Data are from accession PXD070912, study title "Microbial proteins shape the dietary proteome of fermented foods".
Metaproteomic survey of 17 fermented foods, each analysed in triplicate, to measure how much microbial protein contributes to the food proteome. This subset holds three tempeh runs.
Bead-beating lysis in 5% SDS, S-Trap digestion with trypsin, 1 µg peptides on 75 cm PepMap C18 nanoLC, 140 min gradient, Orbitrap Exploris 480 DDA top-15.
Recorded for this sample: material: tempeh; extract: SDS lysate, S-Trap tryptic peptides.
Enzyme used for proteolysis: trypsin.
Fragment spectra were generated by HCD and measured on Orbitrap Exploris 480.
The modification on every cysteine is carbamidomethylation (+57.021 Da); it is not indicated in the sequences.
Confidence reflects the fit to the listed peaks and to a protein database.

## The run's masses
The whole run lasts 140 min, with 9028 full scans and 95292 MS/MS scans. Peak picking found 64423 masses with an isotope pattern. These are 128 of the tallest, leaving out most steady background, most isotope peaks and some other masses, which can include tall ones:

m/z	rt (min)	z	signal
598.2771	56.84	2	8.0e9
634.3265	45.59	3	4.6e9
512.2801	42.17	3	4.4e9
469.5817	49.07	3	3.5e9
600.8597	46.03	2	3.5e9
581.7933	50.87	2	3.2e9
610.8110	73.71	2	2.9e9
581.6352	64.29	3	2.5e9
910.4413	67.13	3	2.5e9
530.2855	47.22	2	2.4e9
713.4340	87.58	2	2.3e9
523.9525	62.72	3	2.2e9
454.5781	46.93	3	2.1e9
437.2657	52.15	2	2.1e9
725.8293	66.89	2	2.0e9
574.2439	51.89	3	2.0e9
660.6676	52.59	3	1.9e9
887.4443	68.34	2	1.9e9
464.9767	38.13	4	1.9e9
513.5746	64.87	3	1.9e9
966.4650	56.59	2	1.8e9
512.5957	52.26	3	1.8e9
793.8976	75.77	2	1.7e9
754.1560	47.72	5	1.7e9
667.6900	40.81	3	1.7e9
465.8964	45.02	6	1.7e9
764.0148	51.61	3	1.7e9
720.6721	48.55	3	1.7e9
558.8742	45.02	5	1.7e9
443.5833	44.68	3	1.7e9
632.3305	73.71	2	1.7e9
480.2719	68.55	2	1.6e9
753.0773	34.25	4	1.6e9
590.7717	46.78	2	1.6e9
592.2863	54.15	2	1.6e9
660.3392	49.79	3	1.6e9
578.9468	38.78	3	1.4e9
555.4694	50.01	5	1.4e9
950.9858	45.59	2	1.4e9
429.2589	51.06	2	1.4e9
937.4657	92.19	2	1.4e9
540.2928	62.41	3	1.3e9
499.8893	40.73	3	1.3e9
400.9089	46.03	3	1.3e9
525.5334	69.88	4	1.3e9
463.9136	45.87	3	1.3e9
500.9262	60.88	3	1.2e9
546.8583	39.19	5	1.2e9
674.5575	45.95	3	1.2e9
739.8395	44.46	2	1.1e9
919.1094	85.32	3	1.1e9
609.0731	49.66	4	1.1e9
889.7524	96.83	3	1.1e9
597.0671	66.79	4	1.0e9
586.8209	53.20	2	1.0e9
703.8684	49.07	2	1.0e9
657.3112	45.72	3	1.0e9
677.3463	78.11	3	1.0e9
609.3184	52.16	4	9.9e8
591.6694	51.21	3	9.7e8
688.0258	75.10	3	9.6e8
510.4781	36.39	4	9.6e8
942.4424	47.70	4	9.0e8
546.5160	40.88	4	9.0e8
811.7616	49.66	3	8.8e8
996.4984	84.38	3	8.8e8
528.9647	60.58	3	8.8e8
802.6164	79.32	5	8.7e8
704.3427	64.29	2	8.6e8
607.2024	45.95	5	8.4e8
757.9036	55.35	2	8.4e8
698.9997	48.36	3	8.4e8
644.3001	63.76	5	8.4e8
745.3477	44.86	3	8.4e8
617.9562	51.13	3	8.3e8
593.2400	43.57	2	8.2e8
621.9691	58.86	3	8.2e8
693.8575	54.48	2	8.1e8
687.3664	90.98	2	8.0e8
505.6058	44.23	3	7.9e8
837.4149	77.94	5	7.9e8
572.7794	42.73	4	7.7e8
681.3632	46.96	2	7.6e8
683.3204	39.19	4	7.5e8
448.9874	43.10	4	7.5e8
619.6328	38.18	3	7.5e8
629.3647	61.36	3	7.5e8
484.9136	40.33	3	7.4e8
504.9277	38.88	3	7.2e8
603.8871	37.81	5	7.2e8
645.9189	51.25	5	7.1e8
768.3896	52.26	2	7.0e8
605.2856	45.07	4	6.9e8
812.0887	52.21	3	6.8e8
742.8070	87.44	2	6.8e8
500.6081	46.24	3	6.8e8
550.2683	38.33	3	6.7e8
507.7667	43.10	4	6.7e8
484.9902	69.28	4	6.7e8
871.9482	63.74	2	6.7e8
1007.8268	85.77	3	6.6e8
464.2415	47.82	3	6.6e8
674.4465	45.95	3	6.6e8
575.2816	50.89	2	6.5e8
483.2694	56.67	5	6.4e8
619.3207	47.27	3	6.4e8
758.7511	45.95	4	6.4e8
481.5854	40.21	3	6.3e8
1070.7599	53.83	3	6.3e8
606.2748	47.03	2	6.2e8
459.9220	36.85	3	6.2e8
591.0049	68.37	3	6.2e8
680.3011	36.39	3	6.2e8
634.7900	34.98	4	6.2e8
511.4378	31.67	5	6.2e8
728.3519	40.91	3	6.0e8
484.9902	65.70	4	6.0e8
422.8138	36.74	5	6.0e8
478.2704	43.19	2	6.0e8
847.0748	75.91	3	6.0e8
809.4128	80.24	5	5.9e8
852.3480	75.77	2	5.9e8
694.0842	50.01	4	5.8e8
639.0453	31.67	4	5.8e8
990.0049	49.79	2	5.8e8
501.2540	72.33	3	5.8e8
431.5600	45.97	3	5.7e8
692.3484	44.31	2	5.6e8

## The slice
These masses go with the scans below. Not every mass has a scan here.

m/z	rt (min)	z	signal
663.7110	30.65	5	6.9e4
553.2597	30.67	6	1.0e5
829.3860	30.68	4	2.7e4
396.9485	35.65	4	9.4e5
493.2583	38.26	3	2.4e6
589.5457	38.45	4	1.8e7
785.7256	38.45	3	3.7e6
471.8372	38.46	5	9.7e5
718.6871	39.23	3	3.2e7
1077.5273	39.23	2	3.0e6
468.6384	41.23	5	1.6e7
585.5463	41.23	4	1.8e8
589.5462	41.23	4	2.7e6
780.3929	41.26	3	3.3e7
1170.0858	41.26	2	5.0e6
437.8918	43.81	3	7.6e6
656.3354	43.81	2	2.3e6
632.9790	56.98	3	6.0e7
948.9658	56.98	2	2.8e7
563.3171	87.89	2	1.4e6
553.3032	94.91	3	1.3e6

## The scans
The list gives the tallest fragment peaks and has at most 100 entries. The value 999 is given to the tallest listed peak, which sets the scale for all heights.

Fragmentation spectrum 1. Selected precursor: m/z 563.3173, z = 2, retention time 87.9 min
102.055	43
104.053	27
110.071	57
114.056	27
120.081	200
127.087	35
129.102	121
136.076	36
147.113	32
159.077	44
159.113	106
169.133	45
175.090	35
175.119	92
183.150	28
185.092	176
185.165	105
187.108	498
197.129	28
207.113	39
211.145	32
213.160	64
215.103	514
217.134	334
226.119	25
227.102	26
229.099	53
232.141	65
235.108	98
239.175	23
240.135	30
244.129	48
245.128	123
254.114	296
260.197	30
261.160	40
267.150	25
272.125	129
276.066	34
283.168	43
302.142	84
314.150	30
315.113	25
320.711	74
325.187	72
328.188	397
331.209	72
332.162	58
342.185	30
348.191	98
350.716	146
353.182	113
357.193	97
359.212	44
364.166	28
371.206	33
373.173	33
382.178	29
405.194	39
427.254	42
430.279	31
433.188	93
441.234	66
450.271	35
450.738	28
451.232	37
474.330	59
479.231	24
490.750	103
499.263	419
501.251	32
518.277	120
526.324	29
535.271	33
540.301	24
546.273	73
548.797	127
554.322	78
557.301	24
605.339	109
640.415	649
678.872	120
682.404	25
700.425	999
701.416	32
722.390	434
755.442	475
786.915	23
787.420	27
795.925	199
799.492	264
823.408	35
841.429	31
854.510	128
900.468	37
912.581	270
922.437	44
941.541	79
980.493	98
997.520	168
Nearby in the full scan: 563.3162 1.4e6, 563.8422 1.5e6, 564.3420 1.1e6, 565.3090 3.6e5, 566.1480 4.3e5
Top candidate: [+42.0106]-AASVDPLVVGR
Reliability: 99%
Lower-ranked matches: none close
Annotated peaks: 114.056 (b1); 175.119 (y1); 185.092 (b2); 232.141 (y2); 244.129 (a3); 254.114 (b3-H2O); 272.125 (b3); 320.711 (y6++); 331.209 (y3); 353.182 (b4-H2O); 373.173 (int ASVD); 430.279 (y4); 640.415 (y6); 755.442 (y7); 854.510 (y8); 941.541 (y9)

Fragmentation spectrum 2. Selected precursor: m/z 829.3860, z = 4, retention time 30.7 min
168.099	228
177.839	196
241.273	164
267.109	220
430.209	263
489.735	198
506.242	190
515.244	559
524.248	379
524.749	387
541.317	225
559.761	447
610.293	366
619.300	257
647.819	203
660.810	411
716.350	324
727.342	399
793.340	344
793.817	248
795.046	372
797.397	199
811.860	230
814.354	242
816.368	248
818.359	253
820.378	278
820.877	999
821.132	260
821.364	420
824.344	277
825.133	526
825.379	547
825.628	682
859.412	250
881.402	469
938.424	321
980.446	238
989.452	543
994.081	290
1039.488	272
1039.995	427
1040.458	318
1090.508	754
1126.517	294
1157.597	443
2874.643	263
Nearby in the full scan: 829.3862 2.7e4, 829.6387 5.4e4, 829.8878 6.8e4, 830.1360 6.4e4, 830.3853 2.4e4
Top candidate: EHAHTTTVTSATTTDSGANHHPTTTTDHEKK
Reliability: 90%
Lower-ranked matches: none close
Annotated peaks: 267.109 (b2); 430.209 (b8-H2O++); 489.735 (b9++); 524.248 (b10-H2O++); 524.749 (b10-H2O++ isotope); 541.317 (y4); 559.761 (b11-H2O++); 610.293 (b12-H2O++); 619.300 (b12++); 647.819 (y11++); 660.810 (b13-H2O++); 716.350 (y12++); 821.364 (b16++); 825.133 (parent-NH3++++); 825.379 (parent-NH3++++ isotope); 825.628 (parent-NH3++++ 2nd isotope); 859.412 (b8-H2O); 938.424 (y17++); 980.446 (y18-NH3++); 1039.488 (y19++); 1039.995 (y19++ isotope); 1157.597 (y10)

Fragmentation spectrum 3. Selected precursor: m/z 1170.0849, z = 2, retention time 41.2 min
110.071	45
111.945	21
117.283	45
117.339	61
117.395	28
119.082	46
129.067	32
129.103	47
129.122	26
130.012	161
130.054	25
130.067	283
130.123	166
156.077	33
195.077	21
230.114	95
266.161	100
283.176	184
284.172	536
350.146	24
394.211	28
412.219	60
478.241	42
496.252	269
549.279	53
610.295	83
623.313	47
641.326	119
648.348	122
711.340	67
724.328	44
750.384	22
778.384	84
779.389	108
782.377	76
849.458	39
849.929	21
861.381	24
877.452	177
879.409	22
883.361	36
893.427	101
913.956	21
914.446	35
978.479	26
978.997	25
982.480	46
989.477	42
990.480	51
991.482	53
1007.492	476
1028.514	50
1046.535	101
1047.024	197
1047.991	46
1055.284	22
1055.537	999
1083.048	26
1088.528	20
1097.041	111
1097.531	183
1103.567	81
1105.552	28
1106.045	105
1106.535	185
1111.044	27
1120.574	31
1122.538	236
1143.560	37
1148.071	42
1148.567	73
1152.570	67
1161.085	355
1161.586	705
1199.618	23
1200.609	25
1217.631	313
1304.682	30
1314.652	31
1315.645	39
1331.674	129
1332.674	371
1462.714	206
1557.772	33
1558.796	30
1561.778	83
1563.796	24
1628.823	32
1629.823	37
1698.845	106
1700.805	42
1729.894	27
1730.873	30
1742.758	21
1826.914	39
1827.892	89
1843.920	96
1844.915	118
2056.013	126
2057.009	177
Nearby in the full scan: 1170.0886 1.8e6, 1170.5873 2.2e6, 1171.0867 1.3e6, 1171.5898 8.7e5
Top candidate: TQPGKEHVMNPLPQATNPDHK
Reliability: 99%
Lower-ranked matches: none close
Annotated peaks: 110.071 (immonium H); 129.103 (y1-H2O); 230.114 (b2); 266.161 (y2-H2O); 283.176 (int PGK); 284.172 (y2); 350.146 (int PDH); 412.219 (int PGKE); 478.241 (y4-H2O); 496.252 (y4); 549.279 (int PGKEH); 610.295 (y5); 623.313 (b6-H2O); 641.326 (b6); 648.348 (int PGKEHV); 711.340 (y6); 778.384 (b7); 779.389 (b14++); 782.377 (y7); 849.458 (a8); 849.929 (y15++); 877.452 (b8); 913.956 (b17-NH3++); 914.446 (y16++); 978.479 (y17++); 989.477 (y9-H2O); 990.480 (b9-H2O); 991.482 (b9-NH3); 1007.492 (y9); 1028.514 (b19++); 1046.535 (y19-H2O++); 1047.024 (y19-NH3++); 1055.537 (y19++); 1088.528 (b20-NH3++); 1097.041 (b20++); 1111.044 (y20-NH3++); 1120.574 (y10); 1122.538 (b10); 1161.085 (parent-H2O++); 1161.586 (parent-NH3++); 1199.618 (y11-H2O); 1200.609 (y11-NH3); 1217.631 (y11); 1304.682 (a12); 1314.652 (b12-H2O); 1315.645 (b12-NH3); 1331.674 (y12); 1332.674 (b12); 1462.714 (y13); 1557.772 (b14); 1561.778 (y14); 1628.823 (b15); 1629.823 (b15 isotope); 1698.845 (y15); 1729.894 (b16); 1826.914 (b17-NH3); 1827.892 (y16); 1843.920 (b17); 1844.915 (b17 isotope); 2056.013 (b19); 2057.009 (b19 isotope)

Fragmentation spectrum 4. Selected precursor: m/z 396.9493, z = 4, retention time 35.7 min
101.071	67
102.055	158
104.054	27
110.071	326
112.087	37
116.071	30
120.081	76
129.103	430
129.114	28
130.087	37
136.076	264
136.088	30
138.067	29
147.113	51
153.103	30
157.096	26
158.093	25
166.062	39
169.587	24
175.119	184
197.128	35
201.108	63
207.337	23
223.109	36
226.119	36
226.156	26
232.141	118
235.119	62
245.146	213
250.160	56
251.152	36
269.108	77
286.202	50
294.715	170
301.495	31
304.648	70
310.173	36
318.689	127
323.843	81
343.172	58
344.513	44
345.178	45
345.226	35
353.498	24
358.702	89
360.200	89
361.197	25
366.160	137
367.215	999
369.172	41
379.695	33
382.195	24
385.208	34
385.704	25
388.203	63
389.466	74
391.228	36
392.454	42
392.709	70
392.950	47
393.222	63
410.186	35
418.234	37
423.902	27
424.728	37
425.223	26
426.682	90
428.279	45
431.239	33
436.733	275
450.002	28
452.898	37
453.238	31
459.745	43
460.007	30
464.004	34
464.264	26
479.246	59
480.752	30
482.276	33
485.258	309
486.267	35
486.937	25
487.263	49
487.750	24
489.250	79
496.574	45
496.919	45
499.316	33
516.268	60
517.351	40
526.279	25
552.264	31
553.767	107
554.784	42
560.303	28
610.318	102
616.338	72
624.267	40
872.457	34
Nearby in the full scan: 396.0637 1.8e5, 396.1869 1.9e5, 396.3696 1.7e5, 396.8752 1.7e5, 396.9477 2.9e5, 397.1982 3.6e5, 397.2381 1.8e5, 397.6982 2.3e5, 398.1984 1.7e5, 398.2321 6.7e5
Top candidate: PMHLEEDPHAPRR
Reliability: 99%
Lower-ranked matches: none close
Annotated peaks: 102.055 (immonium E); 104.054 (immonium M); 110.071 (immonium H); 112.087 (immonium R-NH3); 129.114 (immonium R); 158.093 (y1-NH3); 175.119 (y1); 201.108 (a2); 235.119 (int PH); 245.146 (y6+++); 250.160 (y4++); 251.152 (int HL); 269.108 (int MH); 304.648 (b5++); 310.173 (y5-NH3++); 318.689 (y5++); 358.702 (y6-NH3++); 366.160 (b3); 367.215 (y6++); 369.172 (b6++); 424.728 (y7++); 426.682 (b7++); 428.279 (y3); 452.898 (y11+++); 479.246 (b4); 489.250 (y8++); 496.574 (y12+++); 499.316 (y4); 553.767 (y9++); 610.318 (y10++)

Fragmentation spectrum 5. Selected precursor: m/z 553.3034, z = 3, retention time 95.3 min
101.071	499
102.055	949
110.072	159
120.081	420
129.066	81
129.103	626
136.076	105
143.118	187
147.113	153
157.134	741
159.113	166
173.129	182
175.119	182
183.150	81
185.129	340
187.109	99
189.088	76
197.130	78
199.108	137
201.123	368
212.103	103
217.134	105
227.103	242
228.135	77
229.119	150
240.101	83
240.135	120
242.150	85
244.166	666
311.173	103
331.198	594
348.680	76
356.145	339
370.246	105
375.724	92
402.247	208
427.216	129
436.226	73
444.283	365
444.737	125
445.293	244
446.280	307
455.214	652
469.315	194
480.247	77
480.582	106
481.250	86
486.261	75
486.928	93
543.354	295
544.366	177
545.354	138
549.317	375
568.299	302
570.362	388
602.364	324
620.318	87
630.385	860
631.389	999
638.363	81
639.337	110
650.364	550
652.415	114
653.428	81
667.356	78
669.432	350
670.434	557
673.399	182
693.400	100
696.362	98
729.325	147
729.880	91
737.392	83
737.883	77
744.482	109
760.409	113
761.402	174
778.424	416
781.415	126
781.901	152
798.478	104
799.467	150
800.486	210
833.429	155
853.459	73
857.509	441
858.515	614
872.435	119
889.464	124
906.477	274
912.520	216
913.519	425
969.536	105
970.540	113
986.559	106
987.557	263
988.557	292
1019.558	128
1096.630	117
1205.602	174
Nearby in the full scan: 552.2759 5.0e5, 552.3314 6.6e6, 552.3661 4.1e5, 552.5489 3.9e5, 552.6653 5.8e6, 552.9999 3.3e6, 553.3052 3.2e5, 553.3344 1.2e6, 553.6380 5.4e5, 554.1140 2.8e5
Top candidate: ALPEEVIQQTFNLR
Reliability: 99%
Lower-ranked matches: none close
Annotated peaks: 101.071 (immonium Q); 102.055 (immonium E); 120.081 (immonium F); 157.134 (a2); 175.119 (y1); 185.129 (b2); 402.247 (y3); 444.737 (y7-H2O++); 549.317 (y4); 639.337 (b6); 650.364 (y5); 737.392 (y12++); 760.409 (y6-H2O); 761.402 (y6-NH3); 778.424 (y6); 889.464 (y7-NH3); 906.477 (y7); 1019.558 (y8)

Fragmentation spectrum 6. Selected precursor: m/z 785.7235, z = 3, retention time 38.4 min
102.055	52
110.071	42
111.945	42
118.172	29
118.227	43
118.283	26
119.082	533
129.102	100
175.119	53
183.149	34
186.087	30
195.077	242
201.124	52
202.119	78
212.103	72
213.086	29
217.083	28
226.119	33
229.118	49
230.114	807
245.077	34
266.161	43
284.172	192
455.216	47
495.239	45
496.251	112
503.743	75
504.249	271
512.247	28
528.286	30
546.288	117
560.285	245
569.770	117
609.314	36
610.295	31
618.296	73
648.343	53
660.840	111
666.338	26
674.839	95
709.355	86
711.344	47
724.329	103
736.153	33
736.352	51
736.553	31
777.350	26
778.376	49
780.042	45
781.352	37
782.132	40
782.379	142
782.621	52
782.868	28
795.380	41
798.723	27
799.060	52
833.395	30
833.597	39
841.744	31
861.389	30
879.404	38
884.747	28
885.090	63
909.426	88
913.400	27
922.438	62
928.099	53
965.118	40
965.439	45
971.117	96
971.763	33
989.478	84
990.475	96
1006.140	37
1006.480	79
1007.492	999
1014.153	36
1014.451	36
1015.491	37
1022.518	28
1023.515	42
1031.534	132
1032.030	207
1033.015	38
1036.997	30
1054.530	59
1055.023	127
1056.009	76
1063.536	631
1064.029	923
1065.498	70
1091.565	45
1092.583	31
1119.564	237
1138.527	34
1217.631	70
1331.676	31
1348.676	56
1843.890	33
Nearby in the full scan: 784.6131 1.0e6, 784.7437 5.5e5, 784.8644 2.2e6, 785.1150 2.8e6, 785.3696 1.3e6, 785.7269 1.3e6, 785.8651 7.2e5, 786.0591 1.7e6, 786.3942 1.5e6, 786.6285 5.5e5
Relative to scan 3, the neutral mass is about 15.99 Da heavier. Recurring here: scan 3's y2, y4, y5, y6, y7, y9, y11 and y12. Shifted by that mass, divided by the ion's charge: that scan's b10 to 1138.527, b12 to 1348.676, y16 to 1843.890, y16++ to 922.438, y19++ to 1063.536.
Top candidate: TQPGKEHVM[+15.9949]NPLPQATNPDHK
Reliability: 99%
Lower-ranked matches: none close
Annotated peaks: 102.055 (immonium E); 110.071 (immonium H); 129.102 (y1-H2O); 202.119 (a2); 212.103 (b2-H2O); 213.086 (b2-NH3); 226.119 (int QP); 230.114 (b2); 266.161 (y2-H2O); 284.172 (y2); 495.239 (y9-H2O++); 496.251 (y4); 503.743 (b9-H2O++); 504.249 (y9++); 512.247 (int PQATN); 569.770 (b10++); 609.314 (y11++); 610.295 (y5); 618.296 (b11++); 648.343 (int PGKEHV); 666.338 (y12++); 674.839 (b12++); 709.355 (y19+++); 711.344 (y6); 778.376 (b7); 780.042 (parent-NH3+++); 782.379 (y7); 922.438 (y16++); 989.478 (y9-H2O); 990.475 (y9-NH3); 1006.480 (b9-H2O); 1007.492 (y9); 1031.534 (y19-CH4SO++); 1032.030 (y19-CH4SO++ isotope); 1054.530 (y19-H2O++); 1055.023 (y19-NH3++); 1063.536 (y19++); 1064.029 (y19++ isotope); 1138.527 (b10); 1217.631 (y11); 1331.676 (y12); 1348.676 (b12); 1843.890 (y16)

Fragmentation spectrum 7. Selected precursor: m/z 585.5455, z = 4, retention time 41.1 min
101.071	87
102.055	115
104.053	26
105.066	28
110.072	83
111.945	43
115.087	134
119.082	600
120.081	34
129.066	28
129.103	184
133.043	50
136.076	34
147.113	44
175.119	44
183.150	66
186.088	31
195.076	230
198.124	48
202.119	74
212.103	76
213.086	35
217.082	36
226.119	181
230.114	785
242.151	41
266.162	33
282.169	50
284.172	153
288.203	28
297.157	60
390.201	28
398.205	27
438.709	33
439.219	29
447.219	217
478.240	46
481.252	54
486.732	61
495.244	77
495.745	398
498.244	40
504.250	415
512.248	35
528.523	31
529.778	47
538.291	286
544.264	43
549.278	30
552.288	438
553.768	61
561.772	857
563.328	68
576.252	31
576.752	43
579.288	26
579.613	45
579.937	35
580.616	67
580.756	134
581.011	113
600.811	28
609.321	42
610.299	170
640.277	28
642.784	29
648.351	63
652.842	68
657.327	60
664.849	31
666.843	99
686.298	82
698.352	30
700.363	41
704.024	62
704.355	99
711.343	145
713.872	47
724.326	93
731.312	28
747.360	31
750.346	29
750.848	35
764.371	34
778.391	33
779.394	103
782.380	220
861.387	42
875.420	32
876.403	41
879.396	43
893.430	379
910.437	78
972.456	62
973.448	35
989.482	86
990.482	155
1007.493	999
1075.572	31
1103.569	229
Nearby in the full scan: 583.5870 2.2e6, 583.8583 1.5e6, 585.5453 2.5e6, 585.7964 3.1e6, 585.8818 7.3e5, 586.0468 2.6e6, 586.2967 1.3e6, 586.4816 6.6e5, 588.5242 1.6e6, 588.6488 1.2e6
The same neutral mass as scan 3, in a different charge state and at about the same time. Shared peaks include that scan's b2, b7, b14++, y2, y5, y6, y7 and y9.
Top candidate: TQPGKEHVMNPLPQATNPDHK
Reliability: 99%
Lower-ranked matches: none close
Annotated peaks: 101.071 (immonium Q); 102.055 (immonium E); 104.053 (immonium M); 110.072 (immonium H); 129.103 (y1-H2O); 147.113 (y1); 198.124 (int QP-CO); 202.119 (a2); 212.103 (b2-H2O); 213.086 (b2-NH3); 226.119 (int QP); 230.114 (b2); 266.162 (y2-H2O); 284.172 (y2); 297.157 (int PQA); 398.205 (int PQAT); 478.240 (y4-H2O); 495.244 (y9-H2O++); 495.745 (b9-H2O++); 504.250 (y9++); 512.248 (int PQATN); 549.278 (int PGKEH); 561.772 (b10++); 600.811 (y11-NH3++); 609.321 (y11++); 610.299 (y5); 648.351 (int PGKEHV); 666.843 (b12++); 704.024 (y19+++); 704.355 (y19+++ isotope); 711.343 (y6); 764.371 (y7-H2O); 778.391 (b7); 779.394 (b14++); 782.380 (y7); 910.437 (y8); 989.482 (y9-H2O); 990.482 (b9-H2O); 1007.493 (y9)

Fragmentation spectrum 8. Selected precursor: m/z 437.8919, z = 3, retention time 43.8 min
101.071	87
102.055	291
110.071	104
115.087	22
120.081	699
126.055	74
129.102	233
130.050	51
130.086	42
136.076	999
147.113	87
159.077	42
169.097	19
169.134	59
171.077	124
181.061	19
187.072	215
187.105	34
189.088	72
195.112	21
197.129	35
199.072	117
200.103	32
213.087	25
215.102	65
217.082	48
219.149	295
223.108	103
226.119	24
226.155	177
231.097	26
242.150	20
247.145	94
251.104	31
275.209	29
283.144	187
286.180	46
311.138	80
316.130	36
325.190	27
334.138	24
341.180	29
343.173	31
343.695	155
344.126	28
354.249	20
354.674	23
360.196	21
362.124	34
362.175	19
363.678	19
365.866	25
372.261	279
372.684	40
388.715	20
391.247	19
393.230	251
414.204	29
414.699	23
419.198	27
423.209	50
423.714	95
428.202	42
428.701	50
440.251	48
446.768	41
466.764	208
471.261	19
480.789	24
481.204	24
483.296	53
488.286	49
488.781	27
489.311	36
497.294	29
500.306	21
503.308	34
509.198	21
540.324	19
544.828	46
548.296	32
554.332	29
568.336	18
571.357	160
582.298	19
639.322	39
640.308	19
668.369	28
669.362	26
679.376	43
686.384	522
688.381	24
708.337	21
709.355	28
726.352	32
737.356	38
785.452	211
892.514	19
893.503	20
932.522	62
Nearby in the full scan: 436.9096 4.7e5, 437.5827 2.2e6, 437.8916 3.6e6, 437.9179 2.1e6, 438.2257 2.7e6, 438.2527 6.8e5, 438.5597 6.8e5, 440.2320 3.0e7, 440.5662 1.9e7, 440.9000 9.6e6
Top candidate: ESYFVDAQPKK
Reliability: 99%
Lower-ranked matches: none close
Annotated peaks: 101.071 (immonium Q); 102.055 (a1); 120.081 (immonium F); 129.102 (y1-H2O); 130.086 (y1-NH3); 136.076 (immonium Y); 147.113 (y1); 159.077 (int DA-CO); 187.072 (int DA); 189.088 (a2); 199.072 (b2-H2O); 200.103 (int AQ); 215.102 (int VD); 217.082 (b2); 219.149 (int FV-CO); 223.108 (int SY-CO); 226.119 (int QP); 226.155 (int PK); 242.150 (y4-NH3++); 247.145 (int FV); 251.104 (int SY); 275.209 (y2); 283.144 (int YF-CO); 286.180 (y5++); 311.138 (int YF); 343.695 (y6++); 354.249 (y3-H2O); 365.866 (y9+++); 372.261 (y3); 393.230 (y7++); 466.764 (y8++); 483.296 (y4-NH3); 548.296 (y9++); 554.332 (y5-NH3); 571.357 (y5); 668.369 (y6-H2O); 669.362 (y6-NH3); 686.384 (y6); 785.452 (y7); 932.522 (y8)

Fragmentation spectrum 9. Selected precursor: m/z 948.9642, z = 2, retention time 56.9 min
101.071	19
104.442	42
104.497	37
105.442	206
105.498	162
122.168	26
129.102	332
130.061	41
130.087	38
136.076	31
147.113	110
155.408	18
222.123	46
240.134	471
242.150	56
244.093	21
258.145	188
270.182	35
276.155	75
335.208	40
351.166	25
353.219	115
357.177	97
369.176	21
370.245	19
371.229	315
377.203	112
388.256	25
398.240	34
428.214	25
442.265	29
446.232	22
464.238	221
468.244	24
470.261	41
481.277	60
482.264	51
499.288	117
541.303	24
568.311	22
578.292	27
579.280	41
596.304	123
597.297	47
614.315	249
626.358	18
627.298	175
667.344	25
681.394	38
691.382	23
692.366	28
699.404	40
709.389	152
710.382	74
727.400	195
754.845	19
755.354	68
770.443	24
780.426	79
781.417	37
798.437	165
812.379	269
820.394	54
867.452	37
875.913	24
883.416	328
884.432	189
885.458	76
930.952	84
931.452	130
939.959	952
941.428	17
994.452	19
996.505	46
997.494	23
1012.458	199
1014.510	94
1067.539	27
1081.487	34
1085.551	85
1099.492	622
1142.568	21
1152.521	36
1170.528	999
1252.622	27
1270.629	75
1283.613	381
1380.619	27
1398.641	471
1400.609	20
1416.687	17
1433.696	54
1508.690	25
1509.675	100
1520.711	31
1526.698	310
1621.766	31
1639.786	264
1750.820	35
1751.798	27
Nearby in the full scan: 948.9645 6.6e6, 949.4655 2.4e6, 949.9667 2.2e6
Top candidate: EKLQDIASEAGQYSTEK
Reliability: 99%
Lower-ranked matches: none close
Annotated peaks: 101.071 (immonium Q); 129.102 (y1-H2O); 130.087 (y1-NH3); 136.076 (immonium Y); 147.113 (y1); 240.134 (b2-H2O); 242.150 (int LQ); 244.093 (int QD); 258.145 (b2); 276.155 (y2); 353.219 (b3-H2O); 357.177 (int LQD); 370.245 (int KLQ); 371.229 (b3); 377.203 (y3); 428.214 (int QDIA); 464.238 (y4); 470.261 (int LQDI); 481.277 (b4-H2O); 482.264 (b4-NH3); 499.288 (b4); 596.304 (b5-H2O); 614.315 (b5); 627.298 (y5); 699.404 (a6); 709.389 (b6-H2O); 727.400 (b6); 754.845 (y14-H2O++); 755.354 (y6); 770.443 (a7); 780.426 (b7-H2O); 798.437 (b7); 812.379 (y7); 820.394 (y15++); 867.452 (b8-H2O); 875.913 (b16++); 883.416 (y8); 939.959 (parent-H2O++); 994.452 (y9-H2O); 996.505 (b9-H2O); 997.494 (b9-NH3); 1012.458 (y9); 1014.510 (b9); 1067.539 (b10-H2O); 1081.487 (y10-H2O); 1085.551 (b10); 1099.492 (y10); 1142.568 (b11); 1152.521 (y11-H2O); 1170.528 (y11); 1252.622 (b12-H2O); 1270.629 (b12); 1283.613 (y12); 1380.619 (y13-H2O); 1398.641 (y13); 1433.696 (b13); 1508.690 (y14-H2O); 1509.675 (y14-NH3); 1520.711 (b14); 1526.698 (y14); 1621.766 (b15); 1639.786 (y15); 1750.820 (b16)

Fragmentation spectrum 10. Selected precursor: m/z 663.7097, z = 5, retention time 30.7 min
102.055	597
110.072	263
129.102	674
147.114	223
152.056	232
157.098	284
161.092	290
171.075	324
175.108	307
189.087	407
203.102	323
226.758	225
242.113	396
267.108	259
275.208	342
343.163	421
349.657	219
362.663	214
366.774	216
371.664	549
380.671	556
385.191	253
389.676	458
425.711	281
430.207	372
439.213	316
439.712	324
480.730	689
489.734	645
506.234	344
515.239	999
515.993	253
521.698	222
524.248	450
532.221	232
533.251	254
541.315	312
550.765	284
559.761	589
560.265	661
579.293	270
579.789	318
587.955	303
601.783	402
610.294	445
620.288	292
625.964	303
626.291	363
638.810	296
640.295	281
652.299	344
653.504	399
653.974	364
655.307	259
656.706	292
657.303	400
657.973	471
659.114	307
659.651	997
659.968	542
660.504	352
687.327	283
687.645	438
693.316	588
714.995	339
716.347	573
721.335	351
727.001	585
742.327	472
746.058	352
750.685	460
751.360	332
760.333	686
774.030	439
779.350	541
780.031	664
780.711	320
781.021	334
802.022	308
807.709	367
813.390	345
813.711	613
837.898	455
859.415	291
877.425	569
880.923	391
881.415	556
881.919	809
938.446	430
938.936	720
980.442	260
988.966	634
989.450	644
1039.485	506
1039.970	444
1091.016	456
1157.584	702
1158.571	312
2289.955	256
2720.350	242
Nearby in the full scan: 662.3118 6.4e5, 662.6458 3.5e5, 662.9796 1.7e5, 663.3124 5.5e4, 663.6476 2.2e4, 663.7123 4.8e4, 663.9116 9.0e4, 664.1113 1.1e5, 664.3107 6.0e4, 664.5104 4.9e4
The same neutral mass as scan 2, at another charge and at about the same time. Recurring here: that scan's b2, b9++, y4, y10, y12++ and y19++.
Top candidate: EHAHTTTVTSATTTDSGANHHPTTTTDHEKK
Reliability: 99%
Lower-ranked matches: none close
Annotated peaks: 102.055 (a1); 110.072 (immonium H); 129.102 (y1-H2O); 147.114 (y1); 267.108 (b2); 275.208 (y2); 380.671 (b7-H2O++); 389.676 (b7++); 430.207 (b8-H2O++); 439.213 (b8++); 439.712 (b8++ isotope); 480.730 (b9-H2O++); 489.734 (b9++); 524.248 (b10-H2O++); 533.251 (b10++); 541.315 (y4); 559.761 (b11-H2O++); 560.265 (b11-H2O++ isotope); 579.293 (y10++); 579.789 (y10++ isotope); 610.294 (b12-H2O++); 625.964 (y17+++); 638.810 (y11-H2O++); 659.651 (y18+++); 693.316 (y19+++); 716.347 (y12++); 727.001 (y20+++); 750.685 (y21+++); 760.333 (b7-H2O); 813.390 (y23+++); 859.415 (b8-H2O); 877.425 (b8); 880.923 (y16++); 938.446 (y17++); 980.442 (y18-NH3++); 988.966 (y18++); 1039.485 (y19++); 1157.584 (y10)

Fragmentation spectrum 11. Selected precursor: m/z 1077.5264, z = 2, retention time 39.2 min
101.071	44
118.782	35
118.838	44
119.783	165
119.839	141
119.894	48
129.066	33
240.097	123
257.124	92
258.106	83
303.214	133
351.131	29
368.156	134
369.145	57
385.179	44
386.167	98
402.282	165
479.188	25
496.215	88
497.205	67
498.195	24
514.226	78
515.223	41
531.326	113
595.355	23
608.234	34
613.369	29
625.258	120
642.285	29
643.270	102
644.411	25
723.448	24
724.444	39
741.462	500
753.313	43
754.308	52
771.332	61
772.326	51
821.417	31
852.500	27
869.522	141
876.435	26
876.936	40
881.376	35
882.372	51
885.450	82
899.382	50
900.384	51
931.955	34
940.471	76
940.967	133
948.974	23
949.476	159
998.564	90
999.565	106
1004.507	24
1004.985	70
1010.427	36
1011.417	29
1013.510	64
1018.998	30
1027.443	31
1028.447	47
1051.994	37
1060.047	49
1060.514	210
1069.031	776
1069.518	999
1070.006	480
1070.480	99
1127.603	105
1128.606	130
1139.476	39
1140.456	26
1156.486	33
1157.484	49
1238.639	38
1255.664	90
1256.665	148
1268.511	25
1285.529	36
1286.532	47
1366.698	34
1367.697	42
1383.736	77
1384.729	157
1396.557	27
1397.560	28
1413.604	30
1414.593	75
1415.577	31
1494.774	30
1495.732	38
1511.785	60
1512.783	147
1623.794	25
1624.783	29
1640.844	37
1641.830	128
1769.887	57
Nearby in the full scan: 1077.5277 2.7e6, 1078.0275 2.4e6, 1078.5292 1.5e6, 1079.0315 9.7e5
Top candidate: EQQQEQQQEEQPLEVRK
Reliability: 95%
Lower-ranked matches: none close
Annotated peaks: 101.071 (immonium Q); 240.097 (b2-H2O); 257.124 (int QQ); 258.106 (b2); 303.214 (y2); 368.156 (b3-H2O); 369.145 (b3-NH3); 386.167 (b3); 402.282 (y3); 496.215 (b4-H2O); 514.226 (b4); 531.326 (y4); 595.355 (int PLEVR); 625.258 (b5-H2O); 643.270 (b5); 644.411 (y5); 723.448 (y6-H2O); 741.462 (y6); 753.313 (b6-H2O); 754.308 (b6-NH3); 771.332 (b6); 852.500 (y7-NH3); 869.522 (y7); 876.435 (y14-NH3++); 876.936 (y14-NH3++ isotope); 881.376 (b7-H2O); 899.382 (b7); 900.384 (b7 isotope); 940.471 (y15-NH3++); 940.967 (y15-NH3++ isotope); 948.974 (y15++); 998.564 (y8); 999.565 (y8 isotope); 1010.427 (b8-NH3); 1027.443 (b8); 1127.603 (y9); 1128.606 (y9 isotope); 1156.486 (b9); 1238.639 (y10-NH3); 1255.664 (y10); 1268.511 (b10-NH3); 1285.529 (b10); 1286.532 (b10 isotope); 1366.698 (y11-NH3); 1367.697 (y11-NH3 isotope); 1383.736 (y11); 1396.557 (b11-NH3); 1397.560 (b11-NH3 isotope); 1511.785 (y12); 1623.794 (y13-NH3)

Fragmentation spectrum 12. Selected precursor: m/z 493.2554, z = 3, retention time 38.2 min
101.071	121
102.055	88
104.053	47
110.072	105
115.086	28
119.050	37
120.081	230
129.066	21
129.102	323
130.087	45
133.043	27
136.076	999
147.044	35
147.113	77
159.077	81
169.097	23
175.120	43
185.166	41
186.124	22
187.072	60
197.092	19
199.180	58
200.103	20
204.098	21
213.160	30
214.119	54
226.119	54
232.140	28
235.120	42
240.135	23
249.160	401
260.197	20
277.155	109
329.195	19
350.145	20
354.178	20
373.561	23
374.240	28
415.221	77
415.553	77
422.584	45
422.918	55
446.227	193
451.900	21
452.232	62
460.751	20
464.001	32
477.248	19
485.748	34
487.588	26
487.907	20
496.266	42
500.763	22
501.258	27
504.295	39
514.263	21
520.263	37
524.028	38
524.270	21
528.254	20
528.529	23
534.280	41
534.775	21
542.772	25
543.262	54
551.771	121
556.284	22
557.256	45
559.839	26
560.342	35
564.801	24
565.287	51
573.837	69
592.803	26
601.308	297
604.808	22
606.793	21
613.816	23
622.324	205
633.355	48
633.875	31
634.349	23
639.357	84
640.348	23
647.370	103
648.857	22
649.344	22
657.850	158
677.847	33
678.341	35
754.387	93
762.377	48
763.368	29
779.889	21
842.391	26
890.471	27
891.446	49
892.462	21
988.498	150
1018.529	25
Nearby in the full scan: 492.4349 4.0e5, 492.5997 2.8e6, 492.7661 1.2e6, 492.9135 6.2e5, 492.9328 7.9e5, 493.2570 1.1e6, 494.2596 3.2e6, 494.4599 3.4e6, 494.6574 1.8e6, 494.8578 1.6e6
Top candidate: YLVNPHDHQNLK
Reliability: 99%
Lower-ranked matches: none close
Annotated peaks: 101.071 (immonium Q); 110.072 (immonium H); 129.102 (y1-H2O); 130.087 (y1-NH3); 136.076 (immonium Y); 147.113 (y1); 185.166 (int LV-CO); 186.124 (int VN-CO); 213.160 (int LV); 214.119 (int VN); 235.120 (int PH); 249.160 (a2); 260.197 (y2); 277.155 (b2); 350.145 (int PHD); 354.178 (b6-NH3++); 374.240 (y3); 446.227 (y7++); 485.748 (y8-H2O++); 542.772 (y9-H2O++); 543.262 (y9-NH3++); 551.771 (y9++); 601.308 (y10++); 639.357 (y5); 657.850 (y11++); 754.387 (y6); 891.446 (y7); 988.498 (y8)

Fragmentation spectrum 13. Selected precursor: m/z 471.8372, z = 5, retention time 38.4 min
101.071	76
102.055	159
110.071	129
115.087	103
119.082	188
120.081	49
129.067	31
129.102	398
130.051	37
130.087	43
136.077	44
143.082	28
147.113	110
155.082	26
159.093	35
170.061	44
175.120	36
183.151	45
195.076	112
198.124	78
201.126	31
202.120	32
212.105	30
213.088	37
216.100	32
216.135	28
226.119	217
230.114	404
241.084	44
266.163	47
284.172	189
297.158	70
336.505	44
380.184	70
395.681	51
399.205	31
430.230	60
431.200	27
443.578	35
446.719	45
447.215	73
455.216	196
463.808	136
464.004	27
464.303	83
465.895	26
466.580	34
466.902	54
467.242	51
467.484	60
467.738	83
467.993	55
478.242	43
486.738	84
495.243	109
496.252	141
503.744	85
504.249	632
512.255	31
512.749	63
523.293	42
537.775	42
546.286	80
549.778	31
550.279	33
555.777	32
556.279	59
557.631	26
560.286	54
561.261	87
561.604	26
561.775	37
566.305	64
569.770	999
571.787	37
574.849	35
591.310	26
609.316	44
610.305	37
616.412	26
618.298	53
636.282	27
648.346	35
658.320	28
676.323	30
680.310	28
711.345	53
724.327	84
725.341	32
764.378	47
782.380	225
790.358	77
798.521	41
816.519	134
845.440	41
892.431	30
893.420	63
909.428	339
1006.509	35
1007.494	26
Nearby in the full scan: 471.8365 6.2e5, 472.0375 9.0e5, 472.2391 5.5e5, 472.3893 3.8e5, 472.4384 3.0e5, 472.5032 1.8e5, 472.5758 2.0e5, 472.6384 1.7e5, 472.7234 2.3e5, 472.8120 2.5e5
Same neutral mass as scan 6, at another charge and at about the same time. The peaks in common include scan 6's b11++, y2, y4, y6, y7, y9, y9++ and y11++.
Top candidate: TQPGKEHVM[+15.9949]NPLPQATNPDHK
Reliability: 98%
Lower-ranked matches: none close
Annotated peaks: 101.071 (immonium Q); 102.055 (immonium E); 110.071 (immonium H); 129.102 (y1-H2O); 130.087 (y1-NH3); 147.113 (y1); 155.082 (int PG); 198.124 (int QP-CO); 202.120 (a2); 212.105 (b2-H2O); 213.088 (b2-NH3); 216.100 (int TN); 226.119 (int QP); 230.114 (b2); 266.163 (y2-H2O); 284.172 (y2); 297.158 (int PQA); 336.505 (y9+++); 380.184 (b10+++); 399.205 (y3); 430.230 (b8-H2O++); 446.719 (y8-H2O++); 447.215 (y8-NH3++); 478.242 (y4-H2O); 495.243 (y9-H2O++); 496.252 (y4); 503.744 (b9-H2O++); 504.249 (y9++); 512.749 (b9++); 561.261 (b10-NH3++); 569.770 (b10++); 609.316 (y11++); 618.298 (b11++); 648.346 (int PGKEHV); 711.345 (y6); 764.378 (y7-H2O); 782.380 (y7); 892.431 (y8-H2O); 893.420 (y8-NH3); 1007.494 (y9)

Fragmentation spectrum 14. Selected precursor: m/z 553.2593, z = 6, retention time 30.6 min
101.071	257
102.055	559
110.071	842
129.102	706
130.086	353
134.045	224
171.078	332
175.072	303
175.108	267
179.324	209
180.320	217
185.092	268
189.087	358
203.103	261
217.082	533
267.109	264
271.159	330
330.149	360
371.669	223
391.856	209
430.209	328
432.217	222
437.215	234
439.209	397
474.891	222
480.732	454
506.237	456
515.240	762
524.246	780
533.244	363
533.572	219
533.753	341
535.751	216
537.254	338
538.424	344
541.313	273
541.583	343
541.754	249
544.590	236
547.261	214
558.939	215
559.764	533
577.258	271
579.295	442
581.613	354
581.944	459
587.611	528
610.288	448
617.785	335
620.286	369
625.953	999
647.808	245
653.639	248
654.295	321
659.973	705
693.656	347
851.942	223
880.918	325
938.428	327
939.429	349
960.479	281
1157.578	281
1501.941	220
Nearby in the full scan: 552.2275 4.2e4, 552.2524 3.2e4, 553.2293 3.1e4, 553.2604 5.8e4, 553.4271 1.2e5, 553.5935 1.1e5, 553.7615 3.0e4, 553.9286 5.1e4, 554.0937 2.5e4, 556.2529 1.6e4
The same neutral mass as scan 10, in a different charge state and at about the same time. Recurring here: that scan's b8++, b10++, y4, y10, y10++, y16++, y17++ and y17+++.
Top candidate: EHAHTTTVTSATTTDSGANHHPTTTTDHEKK
Reliability: 90%
Lower-ranked matches: none close
Annotated peaks: 102.055 (a1); 110.071 (immonium H); 129.102 (y1-H2O); 130.086 (y1-NH3); 171.078 (int TS-H2O); 175.108 (int TT-CO); 185.092 (int TT-H2O); 189.087 (int TS); 203.103 (int TT); 217.082 (int TD); 267.109 (b2); 271.159 (y4++); 330.149 (b6-H2O++); 430.209 (b8-H2O++); 432.217 (y11+++); 437.215 (int HPTT); 439.209 (b8++); 480.732 (b9-H2O++); 524.246 (b10-H2O++); 533.244 (b10++); 541.313 (y4); 559.764 (b11-H2O++); 579.295 (y10++); 587.611 (y16+++); 610.288 (b12-H2O++); 625.953 (y17+++); 880.918 (y16++); 938.428 (y17++); 1157.578 (y10)

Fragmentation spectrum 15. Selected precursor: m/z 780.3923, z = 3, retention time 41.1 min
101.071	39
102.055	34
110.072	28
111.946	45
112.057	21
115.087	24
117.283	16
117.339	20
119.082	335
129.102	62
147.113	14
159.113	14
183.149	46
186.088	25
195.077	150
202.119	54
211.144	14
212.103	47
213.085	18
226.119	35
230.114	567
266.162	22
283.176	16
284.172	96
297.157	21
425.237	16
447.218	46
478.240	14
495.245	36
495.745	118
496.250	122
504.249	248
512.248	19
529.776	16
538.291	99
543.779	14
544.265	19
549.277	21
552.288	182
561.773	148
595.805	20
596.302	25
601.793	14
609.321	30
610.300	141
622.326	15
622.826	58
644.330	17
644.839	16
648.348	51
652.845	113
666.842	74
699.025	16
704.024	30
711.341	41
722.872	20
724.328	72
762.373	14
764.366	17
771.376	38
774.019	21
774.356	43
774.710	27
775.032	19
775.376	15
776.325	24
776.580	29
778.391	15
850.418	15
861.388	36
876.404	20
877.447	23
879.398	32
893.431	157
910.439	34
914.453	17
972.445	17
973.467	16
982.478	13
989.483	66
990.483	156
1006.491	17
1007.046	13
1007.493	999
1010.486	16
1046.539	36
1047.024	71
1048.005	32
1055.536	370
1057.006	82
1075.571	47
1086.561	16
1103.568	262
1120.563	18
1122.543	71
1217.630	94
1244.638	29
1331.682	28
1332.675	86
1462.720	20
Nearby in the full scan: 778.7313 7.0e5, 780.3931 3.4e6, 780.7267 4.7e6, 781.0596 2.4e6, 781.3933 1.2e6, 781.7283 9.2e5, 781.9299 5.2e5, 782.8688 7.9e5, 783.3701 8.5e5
The same neutral mass as scan 3, in a different charge state and at about the same time. Recurring here: that scan's y6, y9, y10, y11, y12, y13, y16++ and y19++.
Top candidate: TQPGKEHVMNPLPQATNPDHK
Reliability: 99%
Lower-ranked matches: none close
Annotated peaks: 101.071 (immonium Q); 102.055 (immonium E); 110.072 (immonium H); 129.102 (y1-H2O); 147.113 (y1); 183.149 (int PL-CO); 202.119 (a2); 211.144 (int PL); 212.103 (b2-H2O); 213.085 (b2-NH3); 226.119 (int QP); 230.114 (b2); 266.162 (y2-H2O); 283.176 (int PGK); 284.172 (y2); 297.157 (int PQA); 447.218 (y8-NH3++); 478.240 (y4-H2O); 495.245 (y9-H2O++); 495.745 (b9-H2O++); 496.250 (y4); 504.249 (y9++); 512.248 (int PQATN); 549.277 (int PGKEH); 552.288 (y10-NH3++); 561.773 (b10++); 601.793 (b11-NH3++); 609.321 (y11++); 610.300 (y5); 648.348 (int PGKEHV); 666.842 (b12++); 704.024 (y19+++); 711.341 (y6); 764.366 (y7-H2O); 774.710 (parent-NH3+++); 778.391 (b7); 877.447 (b8); 910.439 (y8); 914.453 (y16++); 989.483 (y9-H2O); 990.483 (b9-H2O); 1007.493 (y9); 1046.539 (y19-H2O++); 1047.024 (y19-NH3++); 1055.536 (y19++); 1103.568 (y10-NH3); 1120.563 (y10); 1122.543 (b10); 1217.630 (y11); 1331.682 (y12); 1332.675 (b12); 1462.720 (y13)

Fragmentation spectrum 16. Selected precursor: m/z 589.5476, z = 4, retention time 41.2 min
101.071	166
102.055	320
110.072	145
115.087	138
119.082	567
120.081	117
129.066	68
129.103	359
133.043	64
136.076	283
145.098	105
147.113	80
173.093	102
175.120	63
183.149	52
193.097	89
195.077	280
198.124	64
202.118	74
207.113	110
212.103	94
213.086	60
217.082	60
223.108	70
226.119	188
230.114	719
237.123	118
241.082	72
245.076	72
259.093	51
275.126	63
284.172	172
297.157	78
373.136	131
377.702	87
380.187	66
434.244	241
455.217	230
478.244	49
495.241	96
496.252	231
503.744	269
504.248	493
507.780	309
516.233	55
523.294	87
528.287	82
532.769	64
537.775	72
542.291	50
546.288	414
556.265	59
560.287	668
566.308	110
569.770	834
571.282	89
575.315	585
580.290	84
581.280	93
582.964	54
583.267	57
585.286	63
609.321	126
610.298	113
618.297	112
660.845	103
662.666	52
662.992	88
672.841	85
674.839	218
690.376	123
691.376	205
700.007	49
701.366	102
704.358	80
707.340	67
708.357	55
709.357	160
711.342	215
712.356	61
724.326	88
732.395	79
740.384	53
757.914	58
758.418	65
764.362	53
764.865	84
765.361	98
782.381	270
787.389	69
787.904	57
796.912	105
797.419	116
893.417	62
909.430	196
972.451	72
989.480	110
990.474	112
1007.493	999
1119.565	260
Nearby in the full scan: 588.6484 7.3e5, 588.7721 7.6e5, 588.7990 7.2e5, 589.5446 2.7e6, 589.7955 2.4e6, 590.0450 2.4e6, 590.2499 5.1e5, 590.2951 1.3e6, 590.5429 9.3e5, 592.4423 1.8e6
The same neutral mass as scan 13, in a different charge state, but 3 min later. The peaks in common include scan 13's y1, y2, y4, y6, y7, y9, y9++ and y11++.
Top candidate: TQPGKEHVM[+15.9949]NPLPQATNPDHK
Reliability: 98%
Lower-ranked matches: none close
Annotated peaks: 101.071 (immonium Q); 102.055 (immonium E); 110.072 (immonium H); 129.103 (y1-H2O); 147.113 (y1); 202.118 (a2); 212.103 (b2-H2O); 213.086 (b2-NH3); 230.114 (b2); 284.172 (y2); 297.157 (int PQA); 380.187 (b10+++); 478.244 (y4-H2O); 495.241 (y9-H2O++); 496.252 (y4); 503.744 (b9-H2O++); 504.248 (y9++); 569.770 (b10++); 585.286 (parent-NH3++++); 609.321 (y11++); 610.298 (y5); 618.297 (b11++); 674.839 (b12++); 709.357 (y19+++); 711.342 (y6); 765.361 (y7-NH3); 782.381 (y7); 787.389 (b14++); 893.417 (y8-NH3); 989.480 (y9-H2O); 990.474 (y9-NH3); 1007.493 (y9)

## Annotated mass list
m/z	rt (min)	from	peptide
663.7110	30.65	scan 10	EHAHTTTVTSATTTDSGANHHPTTTTDHEKK
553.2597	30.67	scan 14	EHAHTTTVTSATTTDSGANHHPTTTTDHEKK
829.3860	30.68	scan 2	EHAHTTTVTSATTTDSGANHHPTTTTDHEKK
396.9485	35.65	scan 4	PMHLEEDPHAPRR
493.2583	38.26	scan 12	YLVNPHDHQNLK
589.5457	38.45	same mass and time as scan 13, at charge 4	TQPGKEHVM[+15.9949]NPLPQATNPDHK
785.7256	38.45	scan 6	TQPGKEHVM[+15.9949]NPLPQATNPDHK
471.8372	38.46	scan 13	TQPGKEHVM[+15.9949]NPLPQATNPDHK
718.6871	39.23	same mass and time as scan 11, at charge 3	EQQQEQQQEEQPLEVRK
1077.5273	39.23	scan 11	EQQQEQQQEEQPLEVRK
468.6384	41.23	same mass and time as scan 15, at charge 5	TQPGKEHVMNPLPQATNPDHK
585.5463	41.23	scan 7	TQPGKEHVMNPLPQATNPDHK
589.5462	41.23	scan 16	TQPGKEHVM[+15.9949]NPLPQATNPDHK
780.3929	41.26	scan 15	TQPGKEHVMNPLPQATNPDHK
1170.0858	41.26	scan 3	TQPGKEHVMNPLPQATNPDHK
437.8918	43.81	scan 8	ESYFVDAQPKK
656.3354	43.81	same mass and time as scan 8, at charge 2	ESYFVDAQPKK
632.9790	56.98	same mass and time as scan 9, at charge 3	EKLQDIASEAGQYSTEK
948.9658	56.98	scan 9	EKLQDIASEAGQYSTEK
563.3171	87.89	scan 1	[+42.0106]-AASVDPLVVGR
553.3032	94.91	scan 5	ALPEEVIQQTFNLR